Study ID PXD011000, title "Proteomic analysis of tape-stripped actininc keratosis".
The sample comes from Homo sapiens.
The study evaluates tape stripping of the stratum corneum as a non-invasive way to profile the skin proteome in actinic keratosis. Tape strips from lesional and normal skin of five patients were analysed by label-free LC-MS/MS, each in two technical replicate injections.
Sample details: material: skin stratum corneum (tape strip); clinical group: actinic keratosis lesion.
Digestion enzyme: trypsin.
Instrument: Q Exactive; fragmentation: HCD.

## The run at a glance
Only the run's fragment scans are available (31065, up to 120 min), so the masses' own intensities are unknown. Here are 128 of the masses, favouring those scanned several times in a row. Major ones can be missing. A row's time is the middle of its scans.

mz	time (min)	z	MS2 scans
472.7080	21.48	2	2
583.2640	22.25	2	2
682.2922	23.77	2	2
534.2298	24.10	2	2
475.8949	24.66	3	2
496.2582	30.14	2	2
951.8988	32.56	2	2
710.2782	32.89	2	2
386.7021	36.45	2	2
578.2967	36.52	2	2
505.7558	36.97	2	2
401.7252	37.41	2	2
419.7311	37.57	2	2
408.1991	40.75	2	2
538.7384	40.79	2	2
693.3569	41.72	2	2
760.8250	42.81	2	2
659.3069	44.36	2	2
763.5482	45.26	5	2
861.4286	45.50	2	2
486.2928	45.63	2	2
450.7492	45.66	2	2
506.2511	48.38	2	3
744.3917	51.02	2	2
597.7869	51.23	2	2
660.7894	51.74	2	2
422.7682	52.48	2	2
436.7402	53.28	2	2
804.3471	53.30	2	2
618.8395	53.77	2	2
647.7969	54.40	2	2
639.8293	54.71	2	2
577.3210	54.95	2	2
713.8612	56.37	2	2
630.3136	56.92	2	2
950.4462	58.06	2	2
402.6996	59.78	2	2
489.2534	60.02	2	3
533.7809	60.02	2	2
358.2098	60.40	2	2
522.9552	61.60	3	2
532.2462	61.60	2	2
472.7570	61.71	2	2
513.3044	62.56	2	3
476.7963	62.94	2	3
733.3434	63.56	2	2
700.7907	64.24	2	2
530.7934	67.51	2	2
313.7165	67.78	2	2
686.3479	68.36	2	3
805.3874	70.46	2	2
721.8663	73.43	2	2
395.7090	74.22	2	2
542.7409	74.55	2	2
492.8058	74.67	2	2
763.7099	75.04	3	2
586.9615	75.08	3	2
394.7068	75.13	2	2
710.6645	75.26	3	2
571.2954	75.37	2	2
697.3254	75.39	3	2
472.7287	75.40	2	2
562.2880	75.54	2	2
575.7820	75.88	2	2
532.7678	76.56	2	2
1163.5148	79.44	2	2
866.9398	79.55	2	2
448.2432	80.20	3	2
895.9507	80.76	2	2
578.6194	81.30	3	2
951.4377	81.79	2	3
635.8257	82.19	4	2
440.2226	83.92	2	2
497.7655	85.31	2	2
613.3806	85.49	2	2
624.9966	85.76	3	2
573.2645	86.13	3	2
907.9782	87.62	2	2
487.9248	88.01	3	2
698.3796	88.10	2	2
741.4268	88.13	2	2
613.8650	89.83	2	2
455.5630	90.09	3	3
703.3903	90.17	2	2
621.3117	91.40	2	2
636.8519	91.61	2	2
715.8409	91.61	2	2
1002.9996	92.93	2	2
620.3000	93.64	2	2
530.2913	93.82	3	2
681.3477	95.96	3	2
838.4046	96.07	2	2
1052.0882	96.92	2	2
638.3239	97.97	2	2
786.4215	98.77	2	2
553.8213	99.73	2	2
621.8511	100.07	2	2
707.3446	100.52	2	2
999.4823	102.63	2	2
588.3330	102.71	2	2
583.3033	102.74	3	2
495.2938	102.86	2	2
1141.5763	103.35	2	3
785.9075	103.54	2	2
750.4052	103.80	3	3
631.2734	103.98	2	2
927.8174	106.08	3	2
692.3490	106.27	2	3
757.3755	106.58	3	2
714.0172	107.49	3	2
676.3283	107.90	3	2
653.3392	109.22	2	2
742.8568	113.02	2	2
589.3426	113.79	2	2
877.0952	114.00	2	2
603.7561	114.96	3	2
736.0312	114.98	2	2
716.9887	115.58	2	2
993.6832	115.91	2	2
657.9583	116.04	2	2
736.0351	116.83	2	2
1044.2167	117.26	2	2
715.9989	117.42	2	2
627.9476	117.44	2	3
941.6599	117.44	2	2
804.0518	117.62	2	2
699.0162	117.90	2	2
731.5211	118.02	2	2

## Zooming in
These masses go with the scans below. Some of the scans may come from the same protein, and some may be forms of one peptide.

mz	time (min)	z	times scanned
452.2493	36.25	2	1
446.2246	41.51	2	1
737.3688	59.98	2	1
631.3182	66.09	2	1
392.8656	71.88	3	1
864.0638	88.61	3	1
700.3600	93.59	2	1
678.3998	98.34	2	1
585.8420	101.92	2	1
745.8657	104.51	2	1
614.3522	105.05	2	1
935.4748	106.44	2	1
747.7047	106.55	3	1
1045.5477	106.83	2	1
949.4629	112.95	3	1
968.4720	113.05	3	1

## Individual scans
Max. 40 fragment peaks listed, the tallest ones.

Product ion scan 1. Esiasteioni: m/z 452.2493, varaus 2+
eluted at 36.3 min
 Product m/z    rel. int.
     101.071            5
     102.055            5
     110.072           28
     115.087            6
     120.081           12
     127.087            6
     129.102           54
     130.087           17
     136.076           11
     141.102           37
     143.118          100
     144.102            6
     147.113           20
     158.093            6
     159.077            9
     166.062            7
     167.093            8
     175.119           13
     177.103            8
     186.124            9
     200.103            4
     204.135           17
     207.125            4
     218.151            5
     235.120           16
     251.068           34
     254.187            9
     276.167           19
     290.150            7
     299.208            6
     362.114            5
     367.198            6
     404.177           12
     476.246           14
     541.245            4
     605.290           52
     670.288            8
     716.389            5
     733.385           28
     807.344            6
Candidates:
1. (cam)-LKEAETR, very likely
Assignments: 175.119 = y(1) +R, 276.167 = y(2) +T, 476.246 = y(4) +AE, 605.290 = y(5) +E, 733.385 = y(6) +K, 367.198 = y(6)++, 299.208 = b(2) +(cam)-LK, 158.093 = y(1)-NH3, 143.118 = a(1), 102.055 = imm. E

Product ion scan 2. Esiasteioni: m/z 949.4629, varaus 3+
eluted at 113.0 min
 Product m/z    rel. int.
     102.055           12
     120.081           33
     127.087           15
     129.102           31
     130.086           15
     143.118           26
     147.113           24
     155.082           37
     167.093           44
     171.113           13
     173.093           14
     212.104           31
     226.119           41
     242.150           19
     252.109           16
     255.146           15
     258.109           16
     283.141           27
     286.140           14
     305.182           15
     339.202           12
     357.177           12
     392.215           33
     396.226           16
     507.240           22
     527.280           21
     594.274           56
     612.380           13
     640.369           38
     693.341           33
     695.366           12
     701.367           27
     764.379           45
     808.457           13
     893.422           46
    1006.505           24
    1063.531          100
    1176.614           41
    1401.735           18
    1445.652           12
Candidates:
1. VGEAGLLSVDC(cam)SEAGPGALGLEAVSDSGTK, near certain
Assignments: 147.113 = y(1) +K, 305.182 = y(3) +GT, 392.215 = y(4) +S, 507.240 = y(5) +D, 594.274 = y(6) +S, 693.341 = y(7) +V, 764.379 = y(8) +A, 893.422 = y(9) +E, 1006.505 = y(10) +L, 1063.531 = y(11) +G, 1176.614 = y(12) +L, 1401.735 = y(15) +PGA, 701.367 = y(15)++, 286.140 = b(3) +VGE, 357.177 = b(4) +A, 527.280 = b(6) +GL, 640.369 = b(7) +L, 1445.652 = b(15), 130.086 = y(1)-NH3, 808.457 = b(9)-H2O, 129.102 = a(2), 127.087 = internal GP-CO, 143.118 = internal GL-CO, 155.082 = internal GP, 171.113 = internal GL, 212.104 = internal GPG, 226.119 = internal AGP, 242.150 = internal AGL, 258.109 = internal GEA, 283.141 = internal AGPG, 339.202 = internal PGAL, 396.226 = internal PGALG, 102.055 = imm. E

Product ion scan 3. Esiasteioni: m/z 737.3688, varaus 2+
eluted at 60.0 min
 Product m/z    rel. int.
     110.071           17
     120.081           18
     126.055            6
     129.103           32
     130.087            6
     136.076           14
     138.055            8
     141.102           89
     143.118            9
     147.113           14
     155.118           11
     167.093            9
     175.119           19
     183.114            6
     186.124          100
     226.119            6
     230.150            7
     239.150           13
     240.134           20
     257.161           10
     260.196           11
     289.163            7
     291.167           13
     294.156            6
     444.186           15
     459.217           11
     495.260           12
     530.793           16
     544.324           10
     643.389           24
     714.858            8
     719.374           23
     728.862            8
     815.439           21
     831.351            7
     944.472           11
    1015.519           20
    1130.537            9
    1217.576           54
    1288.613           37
Candidates:
1. (cam)-KASDAEGDVAALNR, very likely
Assignments: 175.119 = y(1) +R, 289.163 = y(2) +N, 544.324 = y(5) +AAL, 643.389 = y(6) +V, 815.439 = y(8) +GD, 944.472 = y(9) +E, 1015.519 = y(10) +A, 1130.537 = y(11) +D, 1217.576 = y(12) +S, 1288.613 = y(13) +A, 186.124 = b(1) +(cam)-K, 257.161 = b(2) +A, 459.217 = b(4) +SD, 831.351 = b(8), 239.150 = b(2)-H2O, 240.134 = b(2)-NH3, 728.862 = p-NH3++

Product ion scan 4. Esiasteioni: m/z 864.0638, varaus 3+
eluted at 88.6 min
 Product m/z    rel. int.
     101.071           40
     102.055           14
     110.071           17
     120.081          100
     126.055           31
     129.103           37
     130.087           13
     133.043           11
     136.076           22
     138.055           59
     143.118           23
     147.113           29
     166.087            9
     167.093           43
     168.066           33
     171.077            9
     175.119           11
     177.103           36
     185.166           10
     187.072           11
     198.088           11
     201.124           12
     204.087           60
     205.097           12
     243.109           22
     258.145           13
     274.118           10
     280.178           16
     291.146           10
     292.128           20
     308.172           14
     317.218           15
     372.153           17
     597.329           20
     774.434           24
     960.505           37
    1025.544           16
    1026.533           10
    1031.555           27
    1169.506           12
Candidates:
1. (cam)-ANEPTHFTVDC(cam)TEAGEGDVSVGIK, long shot
Assignments: 147.113 = y(1) +K, 317.218 = y(3) +GI, 774.434 = y(8), 960.505 = y(10) +GE, 1031.555 = y(11) +A, 243.109 = b(2) +(cam)-AN, 372.153 = b(3) +E, 1169.506 = b(10), 129.103 = y(1)-H2O, 130.087 = y(1)-NH3, 101.071 = a(1), 102.055 = imm. E, 110.071 = imm. H, 120.081 = imm. F, 133.043 = imm. C(cam)

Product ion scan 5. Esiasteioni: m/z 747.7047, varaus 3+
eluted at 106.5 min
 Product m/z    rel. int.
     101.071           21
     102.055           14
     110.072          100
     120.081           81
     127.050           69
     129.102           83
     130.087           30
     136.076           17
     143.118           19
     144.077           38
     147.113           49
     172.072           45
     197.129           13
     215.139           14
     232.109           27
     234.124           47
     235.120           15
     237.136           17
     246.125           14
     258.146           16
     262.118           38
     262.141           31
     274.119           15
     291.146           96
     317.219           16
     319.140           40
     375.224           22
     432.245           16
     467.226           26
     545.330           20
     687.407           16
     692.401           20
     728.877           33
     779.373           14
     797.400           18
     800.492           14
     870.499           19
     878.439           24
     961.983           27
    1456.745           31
Candidates:
1. (cam)-NFTEVHPDYGSHIQALLDK, very likely
Assignments: 147.113 = y(1) +K, 262.141 = y(2) +D, 375.224 = y(3) +L, 687.407 = y(6) +QAL, 800.492 = y(7) +I, 1456.745 = y(13), 728.877 = y(13)++, 797.400 = y(14)++ +H, 961.983 = y(17)++ +TEV, 172.072 = b(1) +(cam)-N, 319.140 = b(2) +F, 129.102 = y(1)-H2O, 130.087 = y(1)-NH3, 144.077 = a(1), 291.146 = a(2), 235.120 = internal HP, 237.136 = internal VH, 467.226 = internal TEVH, 101.071 = imm. Q, 102.055 = imm. E, 110.072 = imm. H, 120.081 = imm. F, 136.076 = imm. Y

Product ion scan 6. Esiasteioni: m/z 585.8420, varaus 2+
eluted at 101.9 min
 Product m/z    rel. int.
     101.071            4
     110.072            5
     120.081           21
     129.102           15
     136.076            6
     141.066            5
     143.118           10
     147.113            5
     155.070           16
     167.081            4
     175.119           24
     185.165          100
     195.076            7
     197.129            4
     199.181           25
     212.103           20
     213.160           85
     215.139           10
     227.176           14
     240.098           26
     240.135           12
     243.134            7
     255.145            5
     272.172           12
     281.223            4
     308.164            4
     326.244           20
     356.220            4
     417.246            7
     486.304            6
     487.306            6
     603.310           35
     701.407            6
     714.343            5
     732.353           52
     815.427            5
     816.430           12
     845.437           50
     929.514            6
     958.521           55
Candidates:
1. LVILEGELER, near certain
Assignments: 175.119 = y(1) +R, 417.246 = y(3) +LE, 603.310 = y(5) +GE, 732.353 = y(6) +E, 845.437 = y(7) +L, 958.521 = y(8) +I, 213.160 = b(2) +LV, 326.244 = b(3) +I, 714.343 = y(6)-H2O, 185.165 = a(2), 199.181 = internal IL-CO, 215.139 = internal LE-CO, 227.176 = internal IL, 243.134 = internal LE, 356.220 = internal ILE

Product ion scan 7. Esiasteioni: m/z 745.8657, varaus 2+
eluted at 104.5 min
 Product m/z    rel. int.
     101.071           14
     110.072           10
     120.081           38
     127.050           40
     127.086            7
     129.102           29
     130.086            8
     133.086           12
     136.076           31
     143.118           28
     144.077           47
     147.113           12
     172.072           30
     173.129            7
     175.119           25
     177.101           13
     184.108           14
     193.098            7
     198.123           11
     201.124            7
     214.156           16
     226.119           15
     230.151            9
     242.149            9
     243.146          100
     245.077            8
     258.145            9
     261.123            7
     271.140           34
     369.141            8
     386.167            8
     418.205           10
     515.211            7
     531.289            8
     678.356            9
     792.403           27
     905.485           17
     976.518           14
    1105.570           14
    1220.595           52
Candidates:
1. (cam)-NVDEAINFINER, very likely
Assignments: 175.119 = y(1) +R, 418.205 = y(3) +NE, 531.289 = y(4) +I, 678.356 = y(5) +F, 792.403 = y(6) +N, 905.485 = y(7) +I, 976.518 = y(8) +A, 1105.570 = y(9) +E, 1220.595 = y(10) +D, 172.072 = b(1) +(cam)-N, 271.140 = b(2) +V, 386.167 = b(3) +D, 515.211 = b(4) +E, 369.141 = b(3)-NH3, 144.077 = a(1), 243.146 = a(2), 245.077 = internal DE, 120.081 = imm. F

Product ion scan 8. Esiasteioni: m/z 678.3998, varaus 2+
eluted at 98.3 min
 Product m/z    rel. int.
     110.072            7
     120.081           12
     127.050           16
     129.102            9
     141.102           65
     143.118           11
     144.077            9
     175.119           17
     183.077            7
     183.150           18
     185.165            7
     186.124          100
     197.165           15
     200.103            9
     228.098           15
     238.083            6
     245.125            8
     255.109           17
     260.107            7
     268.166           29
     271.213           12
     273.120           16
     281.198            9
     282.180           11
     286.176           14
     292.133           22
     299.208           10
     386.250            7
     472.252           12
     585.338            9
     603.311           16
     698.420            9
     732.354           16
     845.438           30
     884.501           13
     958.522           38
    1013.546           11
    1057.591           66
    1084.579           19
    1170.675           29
Against scan 6, this peptide measures about 185.12 Da heavier. Shared peaks include scan 6's y(1), y(5), y(6), y(7) and y(8).
Candidates:
1. (cam)-KLVILEGELER, very likely
2. K(cam)LVILEGELER, long shot
Assignments for the leading candidate: 175.119 = y(1) +R, 603.311 = y(5), 732.354 = y(6) +E, 845.438 = y(7) +L, 958.522 = y(8) +I, 1057.591 = y(9) +V, 1170.675 = y(10) +L, 186.124 = b(1) +(cam)-K, 299.208 = b(2) +L, 281.198 = b(2)-H2O, 282.180 = b(2)-NH3, 271.213 = a(2)

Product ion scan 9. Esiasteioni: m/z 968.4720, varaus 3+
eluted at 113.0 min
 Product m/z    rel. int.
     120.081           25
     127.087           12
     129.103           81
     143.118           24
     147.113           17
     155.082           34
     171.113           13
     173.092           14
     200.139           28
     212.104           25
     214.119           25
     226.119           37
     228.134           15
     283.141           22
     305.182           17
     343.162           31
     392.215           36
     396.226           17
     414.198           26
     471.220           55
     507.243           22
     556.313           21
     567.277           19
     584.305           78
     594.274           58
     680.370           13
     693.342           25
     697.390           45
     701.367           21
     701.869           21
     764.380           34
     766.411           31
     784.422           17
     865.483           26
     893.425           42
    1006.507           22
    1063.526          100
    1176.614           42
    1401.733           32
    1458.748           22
Against scan 2, this peptide measures about 57.03 Da heavier. Shared peaks include scan 2's y(7), y(8), y(9), y(10), y(11), y(12), y(15) and y(15)++. Moved by the same mass: scan 2's b(3) to 343.162, b(4) to 414.198, b(6) to 584.305, b(7) to 697.390.
Candidates:
1. (cam)-VGEAGLLSVDC(cam)SEAGPGALGLEAVSDSGTK, likely
Assignments: 147.113 = y(1) +K, 305.182 = y(3) +GT, 392.215 = y(4) +S, 507.243 = y(5) +D, 594.274 = y(6) +S, 693.342 = y(7) +V, 764.380 = y(8) +A, 893.425 = y(9) +E, 1006.507 = y(10) +L, 1063.526 = y(11) +G, 1176.614 = y(12) +L, 1401.733 = y(15) +PGA, 701.367 = y(15)++, 1458.748 = y(16) +G, 214.119 = b(2) +(cam)-VG, 343.162 = b(3) +E, 414.198 = b(4) +A, 471.220 = b(5) +G, 584.305 = b(6) +L, 697.390 = b(7) +L, 784.422 = b(8) +S, 766.411 = b(8)-H2O, 865.483 = b(9)-H2O, 129.103 = a(1), 556.313 = a(6), 127.087 = internal GP-CO, 143.118 = internal GL-CO, 155.082 = internal GP, 171.113 = internal GL, 212.104 = internal GPG, 226.119 = internal AGP, 283.141 = internal AGPG, 396.226 = internal PGALG, 701.869 = y(15)++ isotope

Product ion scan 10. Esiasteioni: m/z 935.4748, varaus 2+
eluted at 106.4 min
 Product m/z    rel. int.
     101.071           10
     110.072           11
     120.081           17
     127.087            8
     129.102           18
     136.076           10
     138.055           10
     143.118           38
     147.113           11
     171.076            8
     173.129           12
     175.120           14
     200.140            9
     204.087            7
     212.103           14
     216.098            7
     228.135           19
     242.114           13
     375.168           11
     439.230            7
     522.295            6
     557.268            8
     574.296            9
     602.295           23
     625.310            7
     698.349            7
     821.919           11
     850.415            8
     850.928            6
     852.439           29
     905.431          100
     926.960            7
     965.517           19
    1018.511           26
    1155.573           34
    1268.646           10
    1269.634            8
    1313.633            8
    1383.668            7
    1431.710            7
Candidates:
1. (cam)-LGPNYLHIPVNC(cam)PYR, very likely
Assignments: 175.120 = y(1) +R, 905.431 = y(7), 1018.511 = y(8) +I, 1155.573 = y(9) +H, 1268.646 = y(10) +L, 1431.710 = y(11) +Y, 821.919 = y(13)++ +PN, 850.415 = y(14)++ +G, 228.135 = b(2) +(cam)-LG, 439.230 = b(4) +PN, 602.295 = b(5) +Y, 852.439 = b(7) +LH, 965.517 = b(8) +I, 698.349 = b(6)-NH3, 143.118 = a(1), 200.140 = a(2), 574.296 = a(5), 926.960 = p-NH3++, 212.103 = internal PN, 375.168 = internal PNY, 625.310 = internal PNYLH, 110.072 = imm. H, 136.076 = imm. Y

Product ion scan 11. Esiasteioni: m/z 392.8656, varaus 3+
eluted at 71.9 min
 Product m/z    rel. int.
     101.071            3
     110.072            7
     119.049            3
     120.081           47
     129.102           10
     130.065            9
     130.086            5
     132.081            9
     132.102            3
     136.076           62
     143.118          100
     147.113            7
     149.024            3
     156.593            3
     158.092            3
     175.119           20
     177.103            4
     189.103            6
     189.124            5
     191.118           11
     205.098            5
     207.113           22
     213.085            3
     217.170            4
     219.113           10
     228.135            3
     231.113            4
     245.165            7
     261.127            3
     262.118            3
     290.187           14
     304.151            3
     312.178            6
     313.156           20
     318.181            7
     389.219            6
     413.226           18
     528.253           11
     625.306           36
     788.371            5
Candidates:
1. (cam)-LFAYPDTHR, likely
Assignments: 175.119 = y(1) +R, 312.178 = y(2) +H, 156.593 = y(2)++, 413.226 = y(3) +T, 528.253 = y(4) +D, 625.306 = y(5) +P, 313.156 = y(5)++, 788.371 = y(6) +Y, 318.181 = b(2) +(cam)-LF, 389.219 = b(3) +A, 158.092 = y(1)-NH3, 304.151 = y(5)-H2O++, 143.118 = a(1), 290.187 = a(2), 191.118 = internal FA-CO, 213.085 = internal PD, 219.113 = internal FA, 110.072 = imm. H, 120.081 = imm. F, 136.076 = imm. Y

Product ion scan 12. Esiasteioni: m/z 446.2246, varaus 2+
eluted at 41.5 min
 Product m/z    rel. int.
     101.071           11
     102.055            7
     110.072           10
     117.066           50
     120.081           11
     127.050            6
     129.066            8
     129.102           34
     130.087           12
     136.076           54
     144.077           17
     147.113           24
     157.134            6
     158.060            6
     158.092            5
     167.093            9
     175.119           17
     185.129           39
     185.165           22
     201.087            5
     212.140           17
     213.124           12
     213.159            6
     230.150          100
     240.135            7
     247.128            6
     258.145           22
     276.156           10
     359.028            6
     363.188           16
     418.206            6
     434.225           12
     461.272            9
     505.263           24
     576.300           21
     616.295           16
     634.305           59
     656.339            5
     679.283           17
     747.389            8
Candidates:
1. (cam)-SLEAASEK, very likely
Assignments: 147.113 = y(1) +K, 276.156 = y(2) +E, 363.188 = y(3) +S, 434.225 = y(4) +A, 505.263 = y(5) +A, 634.305 = y(6) +E, 747.389 = y(7) +L, 258.145 = b(2) +(cam)-SL, 616.295 = b(6), 129.102 = y(1)-H2O, 130.087 = y(1)-NH3, 240.135 = b(2)-H2O, 117.066 = a(1), 230.150 = a(2), 201.087 = internal EA, 102.055 = imm. E

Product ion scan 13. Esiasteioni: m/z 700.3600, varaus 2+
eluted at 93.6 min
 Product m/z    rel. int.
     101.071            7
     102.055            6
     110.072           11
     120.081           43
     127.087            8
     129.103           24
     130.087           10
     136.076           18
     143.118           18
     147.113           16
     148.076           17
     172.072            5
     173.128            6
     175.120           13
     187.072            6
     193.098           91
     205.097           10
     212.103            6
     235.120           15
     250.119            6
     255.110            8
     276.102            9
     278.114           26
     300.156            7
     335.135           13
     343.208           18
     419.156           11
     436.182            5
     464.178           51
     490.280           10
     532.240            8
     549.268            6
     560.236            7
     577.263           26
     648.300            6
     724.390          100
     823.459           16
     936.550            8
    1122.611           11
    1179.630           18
Candidates:
1. (cam)-YGGELVPHFPAR, very likely
Assignments: 175.120 = y(1) +R, 343.208 = y(3) +PA, 490.280 = y(4) +F, 724.390 = y(6) +PH, 823.459 = y(7) +V, 936.550 = y(8) +L, 1122.611 = y(10) +GE, 1179.630 = y(11) +G, 278.114 = b(2) +(cam)-YG, 335.135 = b(3) +G, 464.178 = b(4) +E, 577.263 = b(5) +L, 193.098 = a(1), 250.119 = a(2), 436.182 = a(4), 549.268 = a(5), 187.072 = internal GE, 235.120 = internal PH, 300.156 = internal GEL, 102.055 = imm. E, 110.072 = imm. H, 120.081 = imm. F, 136.076 = imm. Y

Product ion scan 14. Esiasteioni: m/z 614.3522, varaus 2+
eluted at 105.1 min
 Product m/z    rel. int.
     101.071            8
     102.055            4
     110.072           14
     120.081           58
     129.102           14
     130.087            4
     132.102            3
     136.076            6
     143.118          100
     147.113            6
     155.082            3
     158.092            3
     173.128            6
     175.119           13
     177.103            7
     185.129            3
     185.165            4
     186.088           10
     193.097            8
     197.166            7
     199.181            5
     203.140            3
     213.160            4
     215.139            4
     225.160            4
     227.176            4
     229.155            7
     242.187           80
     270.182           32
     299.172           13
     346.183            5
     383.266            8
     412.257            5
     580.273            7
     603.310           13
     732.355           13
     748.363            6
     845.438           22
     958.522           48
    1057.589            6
Compared with scan 6, the neutral mass is about 57.02 Da heavier. Recurring here: that scan's y(1), y(5), y(6), y(7) and y(8). Shifted by that mass: scan 6's b(2) to 270.182, b(3) to 383.266.
Candidates:
1. (cam)-LVILEGELER, very likely
Assignments: 175.119 = y(1) +R, 603.310 = y(5), 732.355 = y(6) +E, 845.438 = y(7) +L, 958.522 = y(8) +I, 1057.589 = y(9) +V, 270.182 = b(2) +(cam)-LV, 383.266 = b(3) +I, 158.092 = y(1)-NH3, 143.118 = a(1), 242.187 = a(2), 185.165 = internal VI-CO, 199.181 = internal IL-CO, 213.160 = internal VI, 227.176 = internal IL, 102.055 = imm. E

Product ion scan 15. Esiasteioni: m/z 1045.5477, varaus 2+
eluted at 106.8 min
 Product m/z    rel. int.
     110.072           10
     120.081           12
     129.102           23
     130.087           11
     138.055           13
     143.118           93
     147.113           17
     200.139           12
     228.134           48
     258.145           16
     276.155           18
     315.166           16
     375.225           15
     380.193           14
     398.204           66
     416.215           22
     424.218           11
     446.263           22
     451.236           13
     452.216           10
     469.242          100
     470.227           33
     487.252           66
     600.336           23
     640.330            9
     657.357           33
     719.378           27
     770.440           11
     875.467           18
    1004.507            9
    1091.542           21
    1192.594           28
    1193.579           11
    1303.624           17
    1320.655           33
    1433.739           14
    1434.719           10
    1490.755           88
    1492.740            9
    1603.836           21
Candidates:
1. (cam)-LGSTAIGIQTSEGVC(cam)LAVEK, likely
Assignments: 147.113 = y(1) +K, 276.155 = y(2) +E, 375.225 = y(3) +V, 446.263 = y(4) +A, 719.378 = y(6) +C(cam)L, 875.467 = y(8) +GV, 1004.507 = y(9) +E, 1091.542 = y(10) +S, 1192.594 = y(11) +T, 1320.655 = y(12) +Q, 1433.739 = y(13) +I, 1490.755 = y(14) +G, 1603.836 = y(15) +I, 228.134 = b(2) +(cam)-LG, 315.166 = b(3) +S, 416.215 = b(4) +T, 487.252 = b(5) +A, 600.336 = b(6) +I, 657.357 = b(7) +G, 770.440 = b(8) +I, 129.102 = y(1)-H2O, 130.087 = y(1)-NH3, 258.145 = y(2)-H2O, 1303.624 = y(12)-NH3, 398.204 = b(4)-H2O, 469.242 = b(5)-H2O, 143.118 = a(1), 200.139 = a(2)

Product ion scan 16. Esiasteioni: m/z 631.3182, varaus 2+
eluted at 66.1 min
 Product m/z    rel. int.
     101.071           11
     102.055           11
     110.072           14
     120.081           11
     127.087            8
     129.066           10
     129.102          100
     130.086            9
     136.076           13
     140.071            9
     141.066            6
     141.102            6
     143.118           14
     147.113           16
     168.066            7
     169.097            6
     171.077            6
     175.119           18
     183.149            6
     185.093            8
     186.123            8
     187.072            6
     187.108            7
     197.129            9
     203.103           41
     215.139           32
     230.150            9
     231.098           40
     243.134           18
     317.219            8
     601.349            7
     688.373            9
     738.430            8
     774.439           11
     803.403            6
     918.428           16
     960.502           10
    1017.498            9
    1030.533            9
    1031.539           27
Candidates:
1. TEAGEGDVSVGIK, very likely
Assignments: 147.113 = y(1) +K, 317.219 = y(3) +GI, 774.439 = y(8), 960.502 = y(10) +GE, 1031.539 = y(11) +A, 231.098 = b(2) +TE, 129.102 = y(1)-H2O, 130.086 = y(1)-NH3, 203.103 = a(2), 102.055 = imm. E

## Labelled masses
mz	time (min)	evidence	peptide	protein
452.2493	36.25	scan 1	(cam)-LKEAETR	TPM4 (or a close relative)
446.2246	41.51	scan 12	(cam)-SLEAASEK	TPM4
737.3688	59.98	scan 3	(cam)-KASDAEGDVAALNR	a variant or close relative of TPM4
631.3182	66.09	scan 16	TEAGEGDVSVGIK	FLNB
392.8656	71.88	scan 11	(cam)-LFAYPDTHR (uncertain)	CAT, if the peptide is right
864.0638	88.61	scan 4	(cam)-ANEPTHFTVDC(cam)TEAGEGDVSVGIK (only a guess)	FLNB, if the peptide is right
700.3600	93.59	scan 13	(cam)-YGGELVPHFPAR	FLNB
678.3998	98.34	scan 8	(cam)-KLVILEGELER (site uncertain)	TPM4 (or a close relative)
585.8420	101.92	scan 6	LVILEGELER	TPM4 (or a close relative)
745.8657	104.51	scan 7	(cam)-NVDEAINFINER	ALDH3A2
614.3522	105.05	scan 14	(cam)-LVILEGELER	TPM4 (or a close relative)
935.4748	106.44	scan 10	(cam)-LGPNYLHIPVNC(cam)PYR	CAT
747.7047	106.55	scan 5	(cam)-NFTEVHPDYGSHIQALLDK	CAT
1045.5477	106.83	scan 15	(cam)-LGSTAIGIQTSEGVC(cam)LAVEK (uncertain)	PSMA5, if the peptide is right
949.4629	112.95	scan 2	VGEAGLLSVDC(cam)SEAGPGALGLEAVSDSGTK	FLNB
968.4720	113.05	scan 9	(cam)-VGEAGLLSVDC(cam)SEAGPGALGLEAVSDSGTK (uncertain)	FLNB, if the peptide is right

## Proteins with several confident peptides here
- Scans 1, 3, 6, 8, 12 and 14: 5 peptides of Tropomyosin alpha-4 chain (TPM4, P67936) or of its close relatives.
- Scans 2, 13 and 16: 3 peptides of Filamin-B (FLNB, O75369). These scans cover residues 770-782, 1148-1177 and 1208-1219 of its 2602 residues. Scans 4 and 9 may belong here too.
- Scans 5 and 10: 2 peptides of Catalase (CAT, P04040). These scans cover residues 366-380 and 481-499 of its 527 residues. Scan 11 may belong here too.